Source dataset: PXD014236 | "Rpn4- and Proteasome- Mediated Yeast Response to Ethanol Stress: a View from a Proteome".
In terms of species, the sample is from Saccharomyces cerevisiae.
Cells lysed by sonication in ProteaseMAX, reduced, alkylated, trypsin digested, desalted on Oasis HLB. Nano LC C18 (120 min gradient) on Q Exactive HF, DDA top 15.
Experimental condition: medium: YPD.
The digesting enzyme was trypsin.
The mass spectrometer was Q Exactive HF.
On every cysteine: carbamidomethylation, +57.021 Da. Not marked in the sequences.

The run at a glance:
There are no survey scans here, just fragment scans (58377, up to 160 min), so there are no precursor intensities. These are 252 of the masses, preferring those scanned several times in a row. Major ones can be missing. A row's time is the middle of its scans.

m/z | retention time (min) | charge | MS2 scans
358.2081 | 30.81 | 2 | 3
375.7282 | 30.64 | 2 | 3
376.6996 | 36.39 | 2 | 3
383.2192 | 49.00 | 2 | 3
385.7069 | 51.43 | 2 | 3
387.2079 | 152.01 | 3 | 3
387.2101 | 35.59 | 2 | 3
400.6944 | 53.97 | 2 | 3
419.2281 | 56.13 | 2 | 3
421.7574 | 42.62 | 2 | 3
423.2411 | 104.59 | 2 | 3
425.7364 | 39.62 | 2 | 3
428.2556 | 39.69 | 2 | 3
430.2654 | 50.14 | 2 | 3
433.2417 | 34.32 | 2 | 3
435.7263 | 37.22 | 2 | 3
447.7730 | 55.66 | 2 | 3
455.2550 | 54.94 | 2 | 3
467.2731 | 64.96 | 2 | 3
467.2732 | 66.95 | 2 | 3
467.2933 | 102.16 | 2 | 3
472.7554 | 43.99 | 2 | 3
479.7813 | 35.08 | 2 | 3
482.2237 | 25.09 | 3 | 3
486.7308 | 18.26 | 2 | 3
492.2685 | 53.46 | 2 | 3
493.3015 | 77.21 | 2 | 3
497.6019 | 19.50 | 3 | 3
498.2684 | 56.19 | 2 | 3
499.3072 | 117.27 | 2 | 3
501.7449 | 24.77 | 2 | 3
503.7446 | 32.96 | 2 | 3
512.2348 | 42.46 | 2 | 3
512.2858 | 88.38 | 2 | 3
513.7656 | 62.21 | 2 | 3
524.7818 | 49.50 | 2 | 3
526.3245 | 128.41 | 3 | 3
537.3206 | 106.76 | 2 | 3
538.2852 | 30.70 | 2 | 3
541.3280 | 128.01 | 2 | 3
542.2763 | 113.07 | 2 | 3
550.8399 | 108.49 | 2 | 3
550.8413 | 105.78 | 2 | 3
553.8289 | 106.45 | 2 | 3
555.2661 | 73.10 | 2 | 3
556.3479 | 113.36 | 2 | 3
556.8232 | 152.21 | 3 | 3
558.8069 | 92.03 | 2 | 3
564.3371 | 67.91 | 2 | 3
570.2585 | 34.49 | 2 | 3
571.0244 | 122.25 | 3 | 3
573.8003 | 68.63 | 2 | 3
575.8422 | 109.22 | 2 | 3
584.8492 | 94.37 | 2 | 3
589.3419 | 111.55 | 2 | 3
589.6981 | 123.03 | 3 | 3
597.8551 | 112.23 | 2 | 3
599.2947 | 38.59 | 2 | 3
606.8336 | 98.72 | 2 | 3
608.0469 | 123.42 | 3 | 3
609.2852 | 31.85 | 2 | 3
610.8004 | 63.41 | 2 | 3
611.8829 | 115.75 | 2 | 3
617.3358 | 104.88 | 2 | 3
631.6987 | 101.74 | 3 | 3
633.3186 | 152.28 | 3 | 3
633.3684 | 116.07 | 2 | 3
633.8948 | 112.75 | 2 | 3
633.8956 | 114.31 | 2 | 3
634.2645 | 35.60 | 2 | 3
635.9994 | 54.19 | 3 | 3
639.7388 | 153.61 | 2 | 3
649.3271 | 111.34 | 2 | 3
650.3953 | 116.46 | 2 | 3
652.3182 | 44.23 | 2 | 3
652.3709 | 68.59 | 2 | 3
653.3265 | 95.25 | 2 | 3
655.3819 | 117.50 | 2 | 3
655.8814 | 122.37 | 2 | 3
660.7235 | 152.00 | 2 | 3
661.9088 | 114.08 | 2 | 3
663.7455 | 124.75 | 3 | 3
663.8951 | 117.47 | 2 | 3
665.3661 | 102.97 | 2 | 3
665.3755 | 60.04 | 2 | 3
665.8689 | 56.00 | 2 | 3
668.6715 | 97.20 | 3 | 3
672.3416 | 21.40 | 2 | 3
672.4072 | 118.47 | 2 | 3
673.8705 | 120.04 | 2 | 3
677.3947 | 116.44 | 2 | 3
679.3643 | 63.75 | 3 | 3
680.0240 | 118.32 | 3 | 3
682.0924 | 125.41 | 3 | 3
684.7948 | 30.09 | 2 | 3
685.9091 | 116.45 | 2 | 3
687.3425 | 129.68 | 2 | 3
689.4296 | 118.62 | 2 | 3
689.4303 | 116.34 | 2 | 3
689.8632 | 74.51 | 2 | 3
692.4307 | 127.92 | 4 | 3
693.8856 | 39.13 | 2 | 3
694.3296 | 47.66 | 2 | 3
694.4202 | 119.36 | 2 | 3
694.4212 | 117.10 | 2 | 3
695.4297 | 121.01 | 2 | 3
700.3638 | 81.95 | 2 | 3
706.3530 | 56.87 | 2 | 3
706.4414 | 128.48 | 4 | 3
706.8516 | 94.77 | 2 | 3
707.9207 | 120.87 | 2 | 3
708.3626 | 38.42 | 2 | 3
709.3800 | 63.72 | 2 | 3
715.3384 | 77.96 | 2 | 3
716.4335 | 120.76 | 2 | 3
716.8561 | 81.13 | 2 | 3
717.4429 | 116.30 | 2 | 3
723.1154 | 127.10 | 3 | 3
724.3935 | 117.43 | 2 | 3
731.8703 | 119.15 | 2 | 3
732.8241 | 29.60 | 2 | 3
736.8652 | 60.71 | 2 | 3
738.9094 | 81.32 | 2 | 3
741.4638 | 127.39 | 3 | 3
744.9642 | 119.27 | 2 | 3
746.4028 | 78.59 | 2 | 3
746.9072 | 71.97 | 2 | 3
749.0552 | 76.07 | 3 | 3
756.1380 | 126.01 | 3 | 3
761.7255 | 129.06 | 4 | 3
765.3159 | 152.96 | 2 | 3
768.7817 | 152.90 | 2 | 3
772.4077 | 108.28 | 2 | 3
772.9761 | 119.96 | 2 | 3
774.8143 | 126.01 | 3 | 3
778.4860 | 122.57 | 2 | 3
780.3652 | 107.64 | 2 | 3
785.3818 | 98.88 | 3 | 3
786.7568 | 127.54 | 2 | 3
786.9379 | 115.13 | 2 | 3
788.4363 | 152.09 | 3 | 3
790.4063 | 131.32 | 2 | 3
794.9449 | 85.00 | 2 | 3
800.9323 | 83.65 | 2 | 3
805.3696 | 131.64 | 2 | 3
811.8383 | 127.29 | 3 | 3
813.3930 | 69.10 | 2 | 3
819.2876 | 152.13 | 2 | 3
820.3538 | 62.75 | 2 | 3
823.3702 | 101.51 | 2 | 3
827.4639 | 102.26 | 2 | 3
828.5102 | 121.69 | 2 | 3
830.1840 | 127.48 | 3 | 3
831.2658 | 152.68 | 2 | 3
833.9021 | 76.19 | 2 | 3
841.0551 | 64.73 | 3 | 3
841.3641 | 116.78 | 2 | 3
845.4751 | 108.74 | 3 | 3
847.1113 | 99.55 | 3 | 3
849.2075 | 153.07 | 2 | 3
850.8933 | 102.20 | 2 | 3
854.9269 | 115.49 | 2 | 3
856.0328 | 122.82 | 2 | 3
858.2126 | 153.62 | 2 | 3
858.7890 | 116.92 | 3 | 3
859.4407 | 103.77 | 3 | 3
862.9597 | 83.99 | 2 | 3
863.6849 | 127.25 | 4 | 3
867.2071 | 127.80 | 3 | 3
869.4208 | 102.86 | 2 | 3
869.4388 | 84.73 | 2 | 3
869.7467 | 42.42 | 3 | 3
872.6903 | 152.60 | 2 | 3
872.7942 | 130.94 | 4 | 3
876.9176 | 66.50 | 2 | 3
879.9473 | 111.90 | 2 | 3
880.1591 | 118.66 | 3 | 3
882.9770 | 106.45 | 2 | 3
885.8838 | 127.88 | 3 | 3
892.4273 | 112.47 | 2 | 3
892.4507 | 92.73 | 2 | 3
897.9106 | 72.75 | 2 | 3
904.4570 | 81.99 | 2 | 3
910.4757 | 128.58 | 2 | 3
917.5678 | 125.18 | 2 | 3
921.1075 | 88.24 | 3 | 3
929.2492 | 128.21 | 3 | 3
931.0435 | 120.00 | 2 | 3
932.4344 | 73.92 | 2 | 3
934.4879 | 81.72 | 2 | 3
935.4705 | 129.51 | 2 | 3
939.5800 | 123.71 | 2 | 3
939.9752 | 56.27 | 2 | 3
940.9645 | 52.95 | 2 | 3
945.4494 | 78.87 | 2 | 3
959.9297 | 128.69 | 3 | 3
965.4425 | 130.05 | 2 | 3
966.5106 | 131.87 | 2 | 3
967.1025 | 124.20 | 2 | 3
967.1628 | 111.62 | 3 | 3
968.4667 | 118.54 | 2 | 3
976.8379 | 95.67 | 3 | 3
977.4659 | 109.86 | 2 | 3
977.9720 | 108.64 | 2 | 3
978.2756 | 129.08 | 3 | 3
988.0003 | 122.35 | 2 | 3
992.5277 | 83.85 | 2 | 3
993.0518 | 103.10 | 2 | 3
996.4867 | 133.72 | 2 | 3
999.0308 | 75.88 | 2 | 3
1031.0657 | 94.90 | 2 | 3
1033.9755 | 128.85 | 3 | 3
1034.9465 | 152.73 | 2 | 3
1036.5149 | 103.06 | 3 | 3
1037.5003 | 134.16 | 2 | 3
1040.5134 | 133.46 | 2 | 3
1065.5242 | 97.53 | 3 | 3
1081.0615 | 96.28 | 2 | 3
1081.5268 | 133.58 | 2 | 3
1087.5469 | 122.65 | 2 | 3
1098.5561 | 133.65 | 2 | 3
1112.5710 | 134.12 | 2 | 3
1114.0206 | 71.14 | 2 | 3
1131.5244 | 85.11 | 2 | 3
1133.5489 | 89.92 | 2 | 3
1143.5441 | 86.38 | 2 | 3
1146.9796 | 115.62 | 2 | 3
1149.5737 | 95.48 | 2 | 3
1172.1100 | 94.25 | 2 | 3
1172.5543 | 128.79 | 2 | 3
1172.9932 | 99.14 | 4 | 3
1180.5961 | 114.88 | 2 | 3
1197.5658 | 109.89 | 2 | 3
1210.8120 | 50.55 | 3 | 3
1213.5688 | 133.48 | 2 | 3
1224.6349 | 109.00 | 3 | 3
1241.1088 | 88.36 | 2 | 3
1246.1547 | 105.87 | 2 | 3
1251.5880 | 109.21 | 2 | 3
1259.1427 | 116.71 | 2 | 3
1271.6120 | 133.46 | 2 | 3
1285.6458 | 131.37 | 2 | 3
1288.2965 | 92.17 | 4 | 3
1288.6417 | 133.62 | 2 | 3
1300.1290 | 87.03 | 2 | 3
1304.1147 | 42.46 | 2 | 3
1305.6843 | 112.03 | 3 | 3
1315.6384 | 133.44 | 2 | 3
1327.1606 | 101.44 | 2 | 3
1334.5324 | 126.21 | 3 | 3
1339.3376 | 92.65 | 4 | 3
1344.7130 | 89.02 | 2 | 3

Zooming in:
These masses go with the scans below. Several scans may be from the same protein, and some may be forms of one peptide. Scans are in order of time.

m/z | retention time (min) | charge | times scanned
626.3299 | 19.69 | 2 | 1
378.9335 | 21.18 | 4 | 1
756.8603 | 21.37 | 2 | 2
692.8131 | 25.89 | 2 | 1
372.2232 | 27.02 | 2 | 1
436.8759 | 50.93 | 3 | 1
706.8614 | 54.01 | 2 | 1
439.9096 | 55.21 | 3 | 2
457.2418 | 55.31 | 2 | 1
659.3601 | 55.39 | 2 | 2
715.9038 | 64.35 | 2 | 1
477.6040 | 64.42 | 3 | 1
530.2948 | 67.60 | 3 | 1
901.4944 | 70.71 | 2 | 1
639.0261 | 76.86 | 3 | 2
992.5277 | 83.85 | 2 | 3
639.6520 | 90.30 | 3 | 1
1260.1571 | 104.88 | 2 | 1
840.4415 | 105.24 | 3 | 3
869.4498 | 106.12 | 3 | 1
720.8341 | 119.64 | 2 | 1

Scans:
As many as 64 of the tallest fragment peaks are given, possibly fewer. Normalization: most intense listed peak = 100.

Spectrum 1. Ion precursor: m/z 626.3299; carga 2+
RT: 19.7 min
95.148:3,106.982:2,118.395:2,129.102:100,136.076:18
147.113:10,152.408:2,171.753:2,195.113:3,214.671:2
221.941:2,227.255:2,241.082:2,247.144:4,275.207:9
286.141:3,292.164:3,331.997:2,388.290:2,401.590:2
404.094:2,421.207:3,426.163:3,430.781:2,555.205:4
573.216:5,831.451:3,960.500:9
Shortlist: {"YKEEENALKK": "99%"}
Peaks accounted for:
ion	m/z
y1-18	129.102
immonium Y	136.076
y1	147.113
y2	275.207
y8	960.500
b2	292.164
y7	831.451
b3	421.207
y3	388.290

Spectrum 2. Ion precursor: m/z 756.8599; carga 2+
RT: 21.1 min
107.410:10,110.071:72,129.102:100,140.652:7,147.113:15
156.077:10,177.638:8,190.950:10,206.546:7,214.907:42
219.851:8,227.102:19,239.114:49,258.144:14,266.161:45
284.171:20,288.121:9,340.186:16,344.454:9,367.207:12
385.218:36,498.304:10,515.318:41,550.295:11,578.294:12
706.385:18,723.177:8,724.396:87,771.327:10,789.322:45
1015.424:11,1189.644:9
Shortlist: {"KEDTAEDPEITHK": "99%"}
Peaks accounted for:
ion	m/z
y1-18	129.102
y6	724.396
immonium H	110.071
int. TH	239.114
y2-18	266.161
b7	789.322
y3	385.218
y2	284.171
int. PE	227.102
y6-18	706.385
int. PEI	340.186
y1	147.113
b2	258.144
y3-18	367.207
int. PEITH	578.294
b9	1015.424
y4	498.304
int. DTA	288.121

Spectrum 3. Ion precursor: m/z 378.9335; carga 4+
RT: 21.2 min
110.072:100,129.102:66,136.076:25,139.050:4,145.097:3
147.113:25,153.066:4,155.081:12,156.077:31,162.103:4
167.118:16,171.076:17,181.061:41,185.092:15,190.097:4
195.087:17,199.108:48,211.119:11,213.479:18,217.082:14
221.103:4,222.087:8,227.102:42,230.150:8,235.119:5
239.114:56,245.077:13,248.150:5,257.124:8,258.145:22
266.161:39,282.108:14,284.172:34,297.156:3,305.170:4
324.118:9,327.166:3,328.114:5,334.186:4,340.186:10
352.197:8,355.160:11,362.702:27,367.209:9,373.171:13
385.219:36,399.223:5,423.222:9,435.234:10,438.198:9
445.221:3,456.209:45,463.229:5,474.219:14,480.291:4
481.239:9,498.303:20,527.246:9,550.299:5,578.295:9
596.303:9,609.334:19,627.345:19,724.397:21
The same neutral mass as scan 2, at another charge and at about the same time. The peaks in common include scan 2's b2, y1, y2, y3, y4 and y6.
Shortlist: {"KEDTAEDPEITHK": "99%"}
Peaks accounted for:
ion	m/z
immonium H	110.072
y1-18	129.102
int. TH	239.114
int. PE-28	199.108
b12^3+	456.209
int. PE	227.102
y2-18	266.161
y3	385.219
y2	284.172
y6^2+	362.702
y1	147.113
b2	258.145
y6	724.397
y4	498.303
y5-18	609.334
y5	627.345
b4	474.219
int. DT	217.082
b3	373.171
int. ED	245.077
b3-18	355.160
int. TH-28	211.119
int. PEI	340.186
b5-18	527.246
int. EITH	481.239
int. PEITH	578.295
y3-18	367.209
a2	230.150
int. ITH	352.197
y5-18^2+	305.170
y4-18	480.291
int. TH-18	221.103
int. ITH-18	334.186

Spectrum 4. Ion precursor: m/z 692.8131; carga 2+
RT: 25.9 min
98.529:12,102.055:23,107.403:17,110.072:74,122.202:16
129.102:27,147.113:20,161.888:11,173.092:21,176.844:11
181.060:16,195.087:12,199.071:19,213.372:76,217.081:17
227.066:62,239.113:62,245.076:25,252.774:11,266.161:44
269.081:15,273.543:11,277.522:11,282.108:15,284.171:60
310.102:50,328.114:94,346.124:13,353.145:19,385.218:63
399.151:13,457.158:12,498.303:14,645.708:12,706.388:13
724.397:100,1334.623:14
Compared with scan 3, the neutral mass is about 128.09 Da lighter. Shared peaks include scan 3's y1, y2, y3, y4 and y6. Shifted by that mass: scan 3's b3 to 245.076 (b2 here), b4 to 346.124 (b3 here).
Shortlist: {"EDTAEDPEITHK": "99%"}
Peaks accounted for:
ion	m/z
y6	724.397
b3-18	328.114
immonium H	110.072
y3	385.218
int. TH	239.113
b2-18	227.066
y2	284.171
y2-18	266.161
y1-18	129.102
b2	245.076
a1	102.055
int. TA	173.092
y1	147.113
a2	217.081
y4	498.303
b3	346.124
y6-18	706.388
b4-18	399.151

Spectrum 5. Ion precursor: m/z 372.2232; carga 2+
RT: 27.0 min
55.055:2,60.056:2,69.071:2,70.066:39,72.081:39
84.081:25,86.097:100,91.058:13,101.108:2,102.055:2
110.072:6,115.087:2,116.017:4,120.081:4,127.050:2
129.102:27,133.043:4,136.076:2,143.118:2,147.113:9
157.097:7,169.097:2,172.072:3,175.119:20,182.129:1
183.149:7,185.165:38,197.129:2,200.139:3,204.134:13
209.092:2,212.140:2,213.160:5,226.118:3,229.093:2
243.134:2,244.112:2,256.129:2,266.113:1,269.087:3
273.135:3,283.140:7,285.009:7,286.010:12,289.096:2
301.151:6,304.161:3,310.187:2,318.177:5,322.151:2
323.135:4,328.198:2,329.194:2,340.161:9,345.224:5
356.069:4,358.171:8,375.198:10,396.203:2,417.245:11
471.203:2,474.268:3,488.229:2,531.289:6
Shortlist: {"LVGVGNGK": "99%"}
Peaks accounted for:
ion	m/z
immonium L/I	86.097
immonium V	72.081
a2	185.165
y1-18	129.102
immonium K-17	84.081
y2	204.134
y4	375.198
y1	147.113
y4-17	358.171
int. VG	157.097
y6	531.289
y3-17	301.151
y3	318.177
b2	213.160
y5	474.268
int. GN	172.072
immonium K	101.108
int. GNG	229.093

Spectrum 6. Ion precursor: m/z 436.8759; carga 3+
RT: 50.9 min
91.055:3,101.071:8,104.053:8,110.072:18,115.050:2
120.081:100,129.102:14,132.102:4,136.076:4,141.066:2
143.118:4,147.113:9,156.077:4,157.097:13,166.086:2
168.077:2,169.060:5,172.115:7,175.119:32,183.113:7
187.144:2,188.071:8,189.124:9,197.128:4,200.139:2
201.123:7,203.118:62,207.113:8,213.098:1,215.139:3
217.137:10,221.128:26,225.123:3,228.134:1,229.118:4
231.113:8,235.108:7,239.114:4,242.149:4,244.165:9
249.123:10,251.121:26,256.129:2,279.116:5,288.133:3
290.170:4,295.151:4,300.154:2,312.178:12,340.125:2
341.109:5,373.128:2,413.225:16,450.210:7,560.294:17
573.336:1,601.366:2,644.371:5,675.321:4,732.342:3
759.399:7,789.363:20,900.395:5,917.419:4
Shortlist: {"FMIQGGDFTHR": "99%"}
Peaks accounted for:
ion	m/z
immonium F	120.081
y1	175.119
int. FT-28	221.128
a2	251.121
y7	789.363
immonium H	110.072
y4	560.294
y3	413.225
y2	312.178
int. FT	249.123
immonium M	104.053
immonium Q	101.071
int. FT-18	231.113
y8-18^2+	450.210
b2	279.116
y8-17	900.395
y2-17	295.151
y8	917.419
int. TH	239.114
int. IQ	242.149
y5	675.321
y6	732.342
int. GG	115.050

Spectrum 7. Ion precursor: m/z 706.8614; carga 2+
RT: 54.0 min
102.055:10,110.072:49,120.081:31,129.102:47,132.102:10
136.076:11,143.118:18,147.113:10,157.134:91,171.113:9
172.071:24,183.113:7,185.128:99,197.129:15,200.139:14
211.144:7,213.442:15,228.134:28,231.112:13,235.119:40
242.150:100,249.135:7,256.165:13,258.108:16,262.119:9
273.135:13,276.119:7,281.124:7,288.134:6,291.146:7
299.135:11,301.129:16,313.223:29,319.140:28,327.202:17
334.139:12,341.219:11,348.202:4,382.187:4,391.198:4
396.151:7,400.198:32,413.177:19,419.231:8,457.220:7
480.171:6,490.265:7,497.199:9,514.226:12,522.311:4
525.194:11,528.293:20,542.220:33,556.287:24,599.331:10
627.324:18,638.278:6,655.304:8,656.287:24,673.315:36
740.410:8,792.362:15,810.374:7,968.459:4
Shortlist: {"IAGVVYHPSNNEL": "99%"}
Peaks accounted for:
ion	m/z
b3	242.150
b2	185.128
a2	157.134
immonium H	110.072
y6	673.315
int. PSNNE	542.220
int. VYH	400.198
a4	313.223
int. AGV	228.134
y6-17	656.287
int. PSNN	413.177
int. AGVV	327.202
y7-18	792.362
int. GVV	256.165
immonium Y	136.076
b4	341.219
int. PSN	299.135
immonium E	102.055
y1	132.102
y6-18	655.304
b8^2+	419.231
b7	740.410
y7	810.374
int. PSN-18	281.124

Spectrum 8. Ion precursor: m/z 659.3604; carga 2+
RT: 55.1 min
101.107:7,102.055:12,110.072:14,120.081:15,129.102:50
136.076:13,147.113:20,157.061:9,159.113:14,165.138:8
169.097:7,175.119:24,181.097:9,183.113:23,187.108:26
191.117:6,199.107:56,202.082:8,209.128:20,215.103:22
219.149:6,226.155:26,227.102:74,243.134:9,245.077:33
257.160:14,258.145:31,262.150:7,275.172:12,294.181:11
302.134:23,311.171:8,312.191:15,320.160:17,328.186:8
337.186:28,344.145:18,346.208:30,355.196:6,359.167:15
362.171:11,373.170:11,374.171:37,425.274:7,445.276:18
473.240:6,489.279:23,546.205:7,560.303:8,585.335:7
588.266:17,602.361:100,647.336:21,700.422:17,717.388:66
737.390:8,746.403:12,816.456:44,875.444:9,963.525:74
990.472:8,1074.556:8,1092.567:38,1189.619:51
Shortlist: {"KPEFVDIINSR": "99%"}
Peaks accounted for:
ion	m/z
y5	602.361
int. PE	227.102
y8	963.525
y6	717.388
int. PE-28	199.107
y10	1189.619
y7	816.456
y9	1092.567
int. PEF	374.171
b3-18	337.186
b2	226.155
int. VD-28	187.108
y1	175.119
y4	489.279
int. VD	215.103
b2-17	209.128
int. PEFVD	588.266
y3-17	359.167
immonium F	120.081
immonium E	102.055
int. FVD	362.171
int. VDI	328.186
y9-18	1074.556
int. NS	202.082
a1	101.107
y5-17	585.335
y2	262.150
int. PEFV	473.240
b3	355.196

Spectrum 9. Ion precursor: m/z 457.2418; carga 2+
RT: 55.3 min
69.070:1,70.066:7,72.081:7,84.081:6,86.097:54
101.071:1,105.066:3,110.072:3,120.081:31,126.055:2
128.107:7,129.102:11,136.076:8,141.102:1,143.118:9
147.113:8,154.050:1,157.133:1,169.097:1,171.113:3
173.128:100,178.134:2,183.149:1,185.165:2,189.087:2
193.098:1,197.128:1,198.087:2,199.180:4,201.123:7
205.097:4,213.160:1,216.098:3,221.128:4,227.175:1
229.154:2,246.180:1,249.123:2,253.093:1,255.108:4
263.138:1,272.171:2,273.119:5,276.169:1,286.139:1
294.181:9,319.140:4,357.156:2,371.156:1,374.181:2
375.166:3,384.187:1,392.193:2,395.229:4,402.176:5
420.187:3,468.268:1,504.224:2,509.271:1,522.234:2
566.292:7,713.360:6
Shortlist: {"SIFGNTFK": "99%"}
Peaks accounted for:
ion	m/z
a2	173.128
immonium L/I	86.097
immonium F	120.081
y1-18	129.102
y2	294.181
y1	147.113
b2	201.123
y5	566.292
y6	713.360
immonium K-17	84.081
int. GNT	273.119
int. FG	205.097
int. GNT-18	255.108
int. FGN	319.140
y3	395.229
int. TF-28	221.128
int. FGNT	420.187
int. NT	216.098
int. NT-18	198.087
int. TF	249.123
y2-18	276.169
y4	509.271

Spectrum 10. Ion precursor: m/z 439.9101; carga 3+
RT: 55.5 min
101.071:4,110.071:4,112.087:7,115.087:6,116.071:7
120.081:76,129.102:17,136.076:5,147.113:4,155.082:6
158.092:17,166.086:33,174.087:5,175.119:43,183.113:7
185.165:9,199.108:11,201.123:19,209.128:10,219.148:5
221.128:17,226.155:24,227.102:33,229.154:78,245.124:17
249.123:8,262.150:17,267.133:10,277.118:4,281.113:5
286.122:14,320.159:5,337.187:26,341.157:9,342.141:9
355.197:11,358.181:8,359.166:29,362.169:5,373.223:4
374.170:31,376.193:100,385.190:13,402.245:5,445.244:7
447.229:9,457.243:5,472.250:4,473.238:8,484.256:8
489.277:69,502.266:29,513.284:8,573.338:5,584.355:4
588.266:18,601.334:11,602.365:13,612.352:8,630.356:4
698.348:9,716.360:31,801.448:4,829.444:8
The same neutral mass as scan 8, at another charge and at about the same time. Shared peaks include scan 8's b2, b3, y1, y2, y4 and y5.
Shortlist: {"KPEFVDIINSR": "99%"}
Peaks accounted for:
ion	m/z
y3	376.193
immonium F	120.081
y4	489.277
y1	175.119
int. PE	227.102
int. PEF	374.170
b6	716.360
y3-17	359.166
b4	502.266
b3-18	337.187
b2	226.155
int. PEFVD	588.266
y1-17	158.092
y2-17	245.124
y2	262.150
y5	602.365
b5	601.334
int. PE-28	199.108
b3	355.197
b2-17	209.128
b6-18	698.348
b4-18	484.256
y3-18	358.181
int. EF-28	249.123
int. PEFV	473.238
b7	829.444
immonium R-17	112.087
int. FVD	362.169
a5	573.338
y4-17	472.250
int. EF	277.118
a7	801.448
y5-18	584.355

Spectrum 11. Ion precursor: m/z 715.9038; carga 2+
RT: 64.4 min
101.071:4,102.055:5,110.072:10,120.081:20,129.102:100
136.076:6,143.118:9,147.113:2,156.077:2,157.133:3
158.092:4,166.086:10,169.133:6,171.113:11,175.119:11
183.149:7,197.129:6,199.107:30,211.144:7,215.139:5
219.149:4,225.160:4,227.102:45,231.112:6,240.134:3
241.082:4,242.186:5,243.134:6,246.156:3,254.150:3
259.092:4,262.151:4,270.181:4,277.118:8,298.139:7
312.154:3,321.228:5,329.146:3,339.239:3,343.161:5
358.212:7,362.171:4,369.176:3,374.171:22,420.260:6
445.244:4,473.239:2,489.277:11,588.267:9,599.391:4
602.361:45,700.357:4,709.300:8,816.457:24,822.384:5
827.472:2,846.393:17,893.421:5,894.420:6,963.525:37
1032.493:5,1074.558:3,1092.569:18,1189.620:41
Against scan 10, the neutral mass is about 113.08 Da heavier. Shared peaks include scan 10's y1, y2, y4 and y5. Shifted by that mass: scan 10's b2 to 339.239 (b3 here).
Shortlist: {"LKPEFVDIINSR": "99%"}
Peaks accounted for:
ion	m/z
y5	602.361
y10	1189.620
y8	963.525
y7	816.457
int. PEF	374.171
immonium F	120.081
y9	1092.569
y1	175.119
y4	489.277
int. PEFVD	588.267
b2	242.186
immonium E	102.055
b3-18	321.228
y2	262.151
b2-17	225.160
y6-17	700.357
int. FVD	362.171
y1-17	158.092
b3	339.239
y9-18	1074.558
int. PEFV	473.239

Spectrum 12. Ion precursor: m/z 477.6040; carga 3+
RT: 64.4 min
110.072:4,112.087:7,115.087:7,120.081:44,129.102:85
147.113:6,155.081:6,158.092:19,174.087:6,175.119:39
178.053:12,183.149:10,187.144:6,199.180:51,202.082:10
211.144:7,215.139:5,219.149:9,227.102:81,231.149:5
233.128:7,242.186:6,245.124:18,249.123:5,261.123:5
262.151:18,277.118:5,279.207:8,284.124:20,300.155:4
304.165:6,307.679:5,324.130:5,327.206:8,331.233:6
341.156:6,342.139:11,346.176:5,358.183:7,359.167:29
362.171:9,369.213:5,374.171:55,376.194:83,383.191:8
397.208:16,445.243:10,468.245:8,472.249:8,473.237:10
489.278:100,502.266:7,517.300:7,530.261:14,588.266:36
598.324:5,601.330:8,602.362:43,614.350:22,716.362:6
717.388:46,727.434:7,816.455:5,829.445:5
Same neutral mass as scan 11, in a different charge state and at about the same time. Recurring here: scan 11's b2, y1, y2, y4, y5 and y7.
Shortlist: {"LKPEFVDIINSR": "98%"}
Peaks accounted for:
ion	m/z
y4	489.278
y3	376.194
int. PE	227.102
int. PEF	374.171
y6	717.388
immonium F	120.081
y5	602.362
y1	175.119
int. PEFVD	588.266
y3-17	359.167
y1-17	158.092
y2	262.151
y2-17	245.124
int. PEFV	473.237
int. NS	202.082
int. FVD	362.171
y4-17	472.249
int. KPEF	502.266
y3-18	358.183
immonium R-17	112.087
b2	242.186
int. NS-28	174.087
b5-17	598.324
b7	829.445
y7	816.455
int. EF	277.118
int. EF-28	249.123

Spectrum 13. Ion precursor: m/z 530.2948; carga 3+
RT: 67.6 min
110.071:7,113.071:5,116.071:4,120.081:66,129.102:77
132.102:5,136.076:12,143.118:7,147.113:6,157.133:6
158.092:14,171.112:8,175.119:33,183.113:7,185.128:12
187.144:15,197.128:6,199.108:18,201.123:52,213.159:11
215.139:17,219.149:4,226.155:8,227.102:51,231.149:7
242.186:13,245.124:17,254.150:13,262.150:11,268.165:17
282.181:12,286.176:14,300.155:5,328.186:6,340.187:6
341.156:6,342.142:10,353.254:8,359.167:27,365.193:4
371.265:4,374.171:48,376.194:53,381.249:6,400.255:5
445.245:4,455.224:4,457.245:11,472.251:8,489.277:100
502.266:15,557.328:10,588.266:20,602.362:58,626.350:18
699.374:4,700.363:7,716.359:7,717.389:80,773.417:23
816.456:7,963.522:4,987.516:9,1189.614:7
Relative to scan 11, the neutral mass is about 158.07 Da heavier. Shared peaks include that scan's y1, y2, y4, y5, y7, y8 and y10. Moved by the same mass: scan 11's b2 to 400.255 (b4 here).
Shortlist: {"ASLKPEFVDIINSR": "98%"}
Peaks accounted for:
ion	m/z
y4	489.277
y6	717.389
immonium F	120.081
y5	602.362
y3	376.194
int. SL	201.123
int. PE	227.102
int. PEF	374.171
y1	175.119
y3-17	359.167
b7	773.417
int. PEFVD	588.266
b6	626.350
int. PE-28	199.108
y2-17	245.124
int. KPEF	502.266
y1-17	158.092
b3-18	254.150
int. LK	242.186
y2	262.150
b9	987.516
y4-17	472.251
int. KP	226.155
int. SL-18	183.113
y6-17	700.363
y7	816.456
y10	1189.614
int. VDI	328.186
b4	400.255
y6-18	699.374
y8	963.522

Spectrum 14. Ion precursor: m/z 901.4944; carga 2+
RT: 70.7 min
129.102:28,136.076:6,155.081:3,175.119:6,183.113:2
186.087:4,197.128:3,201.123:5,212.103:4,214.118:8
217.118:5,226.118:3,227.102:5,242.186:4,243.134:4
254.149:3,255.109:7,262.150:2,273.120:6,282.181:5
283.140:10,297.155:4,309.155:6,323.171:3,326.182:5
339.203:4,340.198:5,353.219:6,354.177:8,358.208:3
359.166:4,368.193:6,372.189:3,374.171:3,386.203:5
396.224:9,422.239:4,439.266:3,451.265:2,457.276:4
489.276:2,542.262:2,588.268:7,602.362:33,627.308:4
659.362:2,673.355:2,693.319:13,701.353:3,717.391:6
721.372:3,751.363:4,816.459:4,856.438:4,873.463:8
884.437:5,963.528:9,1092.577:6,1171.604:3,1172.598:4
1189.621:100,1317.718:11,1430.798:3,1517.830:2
Compared with scan 13, the neutral mass is about 213.11 Da heavier. The peaks in common include scan 13's y1, y2, y4, y5, y6, y7, y8 and y10.
Shortlist: {"VGGASLKPEFVDIINSR": "99%"}
Peaks accounted for:
ion	m/z
y10	1189.621
y5	602.362
a2	129.102
y11	1317.718
y8	963.528
b5-18	354.177
b3	214.118
int. PEFVD	588.268
y6	717.391
y9	1092.577
int. GGAS	273.120
y1	175.119
int. PE	227.102
int. SL	201.123
int. GGA	186.087
y10-17	1172.598
y7	816.459
y3-17	359.166
int. LK	242.186
int. PEFVDI	701.353
int. PEF	374.171
y10-18	1171.604
b5	372.189
y12	1430.798
y4	489.276
y13	1517.830
int. SL-18	183.113
y2	262.150
y11^2+	659.362

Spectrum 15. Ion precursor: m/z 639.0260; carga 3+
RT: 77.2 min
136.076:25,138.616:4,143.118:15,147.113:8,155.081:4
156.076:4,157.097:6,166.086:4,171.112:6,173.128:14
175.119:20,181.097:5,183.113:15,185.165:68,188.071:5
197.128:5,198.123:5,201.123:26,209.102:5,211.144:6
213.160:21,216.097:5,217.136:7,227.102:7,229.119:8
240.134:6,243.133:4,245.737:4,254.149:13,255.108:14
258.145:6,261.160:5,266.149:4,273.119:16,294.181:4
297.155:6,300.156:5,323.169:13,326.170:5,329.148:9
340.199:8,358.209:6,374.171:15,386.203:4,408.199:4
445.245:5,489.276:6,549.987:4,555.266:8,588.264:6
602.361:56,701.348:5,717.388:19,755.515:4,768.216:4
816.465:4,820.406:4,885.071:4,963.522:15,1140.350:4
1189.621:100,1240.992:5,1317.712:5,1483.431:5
Relative to scan 14, this peptide measures about 113.08 Da heavier. Recurring here: scan 14's y1, y4, y5, y6, y8, y10 and y11.
Shortlist: {"LVGGASLKPEFVDIINSR": "99%"}
Peaks accounted for:
ion	m/z
y10	1189.621
a2	185.165
y5	602.361
int. SL	201.123
b2	213.160
y1	175.119
y6	717.388
int. GGAS	273.119
y8	963.522
int. PEF	374.171
int. SL-18	183.113
int. SL-28	173.128
int. DI	229.119
int. PE	227.102
y4	489.276
int. PEFVD	588.264
int. VG	157.097
int. GAS	216.097
int. PEFVDI	701.348
y11	1317.712

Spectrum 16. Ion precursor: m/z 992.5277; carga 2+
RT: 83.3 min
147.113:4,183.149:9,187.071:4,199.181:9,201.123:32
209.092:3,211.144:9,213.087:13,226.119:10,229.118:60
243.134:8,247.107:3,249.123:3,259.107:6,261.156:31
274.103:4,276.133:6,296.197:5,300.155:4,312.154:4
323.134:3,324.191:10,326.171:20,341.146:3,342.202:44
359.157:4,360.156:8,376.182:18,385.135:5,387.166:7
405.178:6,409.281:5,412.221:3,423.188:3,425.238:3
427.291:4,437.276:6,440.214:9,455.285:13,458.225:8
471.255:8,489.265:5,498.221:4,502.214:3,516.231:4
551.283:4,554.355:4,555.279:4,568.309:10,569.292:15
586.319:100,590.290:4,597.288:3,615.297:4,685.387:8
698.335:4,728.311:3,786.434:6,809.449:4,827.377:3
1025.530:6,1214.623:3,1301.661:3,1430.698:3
Shortlist: {"EVIIVESGELETVPLDNK": "99%"}
Peaks accounted for:
ion	m/z
y5	586.319
b2	229.118
b3	342.202
a2	201.123
y2	261.156
int. PLD	326.171
y3	376.182
y5-17	569.292
b4	455.285
b3-18	324.191
y5-18	568.309
int. PLDN	440.214
int. PL	211.144
int. PL-28	183.149
int. EL	243.134
y6	685.387
y4-18	471.255
b4-18	437.276
y7	786.434
y4	489.265
int. ESG	274.103
y3-17	359.157
b5	554.355
a4	427.291
int. GE	187.071
y1	147.113
int. GEL	300.155
int. VPLD	425.238
y12	1301.661
y13	1430.698
y11	1214.623

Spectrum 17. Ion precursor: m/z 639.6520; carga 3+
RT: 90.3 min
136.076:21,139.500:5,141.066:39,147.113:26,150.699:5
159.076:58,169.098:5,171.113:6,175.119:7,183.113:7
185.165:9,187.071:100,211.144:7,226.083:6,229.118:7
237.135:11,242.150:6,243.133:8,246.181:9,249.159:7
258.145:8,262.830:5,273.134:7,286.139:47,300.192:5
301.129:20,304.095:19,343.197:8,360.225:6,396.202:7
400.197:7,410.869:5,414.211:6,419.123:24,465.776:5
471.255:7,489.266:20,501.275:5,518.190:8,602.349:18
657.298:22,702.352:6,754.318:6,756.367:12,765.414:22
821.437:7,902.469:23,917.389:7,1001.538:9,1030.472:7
Shortlist: {"GEVLDGMDVVHYIENVK": "99%"}
Peaks accounted for:
ion	m/z
b2	187.071
a2	159.076
b3	286.139
y1	147.113
int. DGMD	419.123
y7	902.469
y6	765.414
immonium Y	136.076
y4	489.266
int. HY	301.129
int. DGM	304.095
y5	602.349
int. VH	237.135
y2	246.181
y8	1001.538
int. IE	243.133
y3-17	343.197
a3	258.145
int. VHY	400.197
y4-18	471.255
int. EV	229.118
int. HY-28	273.134
int. HYI	414.211
y12^2+	702.352
y3	360.225
y8^2+	501.275

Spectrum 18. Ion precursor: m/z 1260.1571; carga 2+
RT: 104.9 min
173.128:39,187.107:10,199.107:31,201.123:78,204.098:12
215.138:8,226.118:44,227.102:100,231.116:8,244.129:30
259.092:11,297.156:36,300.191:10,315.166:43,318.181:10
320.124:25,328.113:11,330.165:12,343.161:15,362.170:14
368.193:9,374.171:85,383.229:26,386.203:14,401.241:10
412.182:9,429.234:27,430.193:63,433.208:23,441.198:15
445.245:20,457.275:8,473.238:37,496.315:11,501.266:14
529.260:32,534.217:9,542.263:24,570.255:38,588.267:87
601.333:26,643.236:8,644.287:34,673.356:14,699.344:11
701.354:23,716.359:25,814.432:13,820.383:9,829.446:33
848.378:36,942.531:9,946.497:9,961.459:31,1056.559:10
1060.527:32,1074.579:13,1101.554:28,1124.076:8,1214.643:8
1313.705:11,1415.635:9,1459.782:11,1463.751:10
Shortlist: {"DKADVDGFLVGGASLKPEFVDIIN": "90%"}
Peaks accounted for:
ion	m/z
b2-17	227.102
int. PEFVD	588.267
int. PEF	374.171
b4	430.193
b2-18	226.118
b3	315.166
int. PEFV	473.238
b3-18	297.156
b8	848.378
b6	644.287
b5	529.260
b10	1060.527
b9	961.459
b2	244.129
int. DGF	320.124
int. DGFL	433.208
int. PEFVDI	701.354
int. FVD	362.170
a5	501.266
y9	1074.579
y14	1459.782
y9-18	1056.559
int. GFL	318.181
b4-18	412.182
a8	820.383

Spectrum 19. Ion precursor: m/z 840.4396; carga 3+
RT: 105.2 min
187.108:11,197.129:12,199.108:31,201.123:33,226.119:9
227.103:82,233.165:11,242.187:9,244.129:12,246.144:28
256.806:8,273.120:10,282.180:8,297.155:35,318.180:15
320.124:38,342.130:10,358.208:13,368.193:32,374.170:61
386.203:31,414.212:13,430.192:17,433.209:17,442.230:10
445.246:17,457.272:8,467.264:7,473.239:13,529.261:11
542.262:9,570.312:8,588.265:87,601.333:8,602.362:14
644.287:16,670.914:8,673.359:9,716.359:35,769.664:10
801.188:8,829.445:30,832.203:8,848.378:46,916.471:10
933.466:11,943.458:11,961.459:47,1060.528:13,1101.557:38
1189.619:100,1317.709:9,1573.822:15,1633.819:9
Same neutral mass as scan 18, at another charge and at about the same time. The peaks in common include scan 18's b2, b4, b5, b6, b8, b9 and b10.
Shortlist: {"DKADVDGFLVGGASLKPEFVDIIN": "90%"}
Peaks accounted for:
ion	m/z
int. PEFVD	588.265
b2-17	227.103
int. PEF	374.170
b9	961.459
b8	848.378
int. DGF	320.124
b3-18	297.155
y2	246.144
int. DGFL	433.209
b4	430.192
b6	644.287
int. GFL	318.180
b16	1573.822
b10	1060.528
int. PEFV	473.239
b2	244.129
b5	529.261
b9-18	943.458
a9	933.466
int. GGAS	273.120
b2-18	226.119

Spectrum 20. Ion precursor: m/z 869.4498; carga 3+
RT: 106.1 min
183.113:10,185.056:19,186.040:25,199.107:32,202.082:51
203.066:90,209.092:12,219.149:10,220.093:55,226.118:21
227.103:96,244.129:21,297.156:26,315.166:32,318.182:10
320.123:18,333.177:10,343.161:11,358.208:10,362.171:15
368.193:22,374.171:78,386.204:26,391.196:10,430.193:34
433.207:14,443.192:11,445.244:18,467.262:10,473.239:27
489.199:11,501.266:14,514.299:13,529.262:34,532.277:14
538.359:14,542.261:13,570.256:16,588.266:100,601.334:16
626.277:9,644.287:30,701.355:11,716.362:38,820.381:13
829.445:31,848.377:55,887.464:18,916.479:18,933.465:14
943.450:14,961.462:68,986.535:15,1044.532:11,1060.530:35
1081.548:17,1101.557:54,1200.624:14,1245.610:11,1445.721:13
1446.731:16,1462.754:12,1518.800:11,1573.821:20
Against scan 18, the neutral mass is about 87.03 Da heavier. Shared peaks include that scan's b2, b3, b4, b5, b6, b8, b9 and b10.
Shortlist: {"DKADVDGFLVGGASLKPEFVDIINS": "99%"}
Peaks accounted for:
ion	m/z
int. PEFVD	588.266
b2-17	227.103
y2-17	203.066
int. PEF	374.171
b9	961.462
b8	848.377
y2	220.093
y2-18	202.082
b10	1060.530
b4	430.193
b5	529.262
b3	315.166
b6	644.287
int. PEFV	473.239
b3-18	297.156
b2	244.129
b2-18	226.118
b16	1573.821
int. DGF	320.123
b15 iso1	1446.731
int. FVD	362.171
int. DGFL	433.207
a9	933.465
b9-18	943.450
a5	501.266
a8	820.381
b15	1445.721
b13	1245.610
int. GFL	318.182
y3	333.177
b6-18	626.277

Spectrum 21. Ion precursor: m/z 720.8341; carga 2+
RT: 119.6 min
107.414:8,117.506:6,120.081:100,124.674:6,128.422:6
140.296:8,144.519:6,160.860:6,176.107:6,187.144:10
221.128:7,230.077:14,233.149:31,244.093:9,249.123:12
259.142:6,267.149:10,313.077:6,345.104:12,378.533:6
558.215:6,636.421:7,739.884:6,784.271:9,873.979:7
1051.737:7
Shortlist: {"NDDNVNEIFFTL": "80%"}
Peaks accounted for:
ion	m/z
immonium F	120.081
y2	233.149
b2	230.077
b3	345.104
int. FT	249.123
b7-17	784.271
int. NE	244.093
int. FT-28	221.128
b5	558.215

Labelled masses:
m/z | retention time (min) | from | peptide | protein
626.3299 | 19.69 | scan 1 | YKEEENALKK | CDC12
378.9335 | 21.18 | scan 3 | KEDTAEDPEITHK | CPR5
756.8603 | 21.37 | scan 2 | KEDTAEDPEITHK | CPR5
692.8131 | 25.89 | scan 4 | EDTAEDPEITHK | CPR5
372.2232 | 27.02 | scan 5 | LVGVGNGK | SEC4
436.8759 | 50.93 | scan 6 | FMIQGGDFTHR | CPR5
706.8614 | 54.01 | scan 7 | IAGVVYHPSNNEL | RPS8A
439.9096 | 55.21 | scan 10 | KPEFVDIINSR | TPI1
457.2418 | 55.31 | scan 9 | SIFGNTFK | CPR5
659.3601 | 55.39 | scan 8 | KPEFVDIINSR | TPI1
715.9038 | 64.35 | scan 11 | LKPEFVDIINSR | TPI1
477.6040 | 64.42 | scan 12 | LKPEFVDIINSR | TPI1
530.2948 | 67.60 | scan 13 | ASLKPEFVDIINSR | TPI1
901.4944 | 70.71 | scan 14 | VGGASLKPEFVDIINSR | TPI1
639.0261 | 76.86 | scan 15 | LVGGASLKPEFVDIINSR | TPI1
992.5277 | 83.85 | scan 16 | EVIIVESGELETVPLDNK | CPR5
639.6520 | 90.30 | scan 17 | GEVLDGMDVVHYIENVK | CPR5
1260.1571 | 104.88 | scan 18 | DKADVDGFLVGGASLKPEFVDIIN | TPI1
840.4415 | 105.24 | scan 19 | DKADVDGFLVGGASLKPEFVDIIN | TPI1
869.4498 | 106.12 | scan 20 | DKADVDGFLVGGASLKPEFVDIINS | TPI1
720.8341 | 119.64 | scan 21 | NDDNVNEIFFTL (uncertain) | SEC4, if the peptide is right

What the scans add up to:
- Scans 2, 3, 4, 6, 9, 16 and 17: 6 peptides of Peptidyl-prolyl cis-trans isomerase D (CPR5, P35176). These scans cover residues 23-35, 91-101, 108-115, 161-177 and 187-204 of its 225 residues.
- Scans 8, 10, 11, 12, 13, 14, 15, 18, 19 and 20: 7 peptides of Triosephosphate isomerase (TPI1, P00942). These scans cover residues 222-247 of its 248 residues.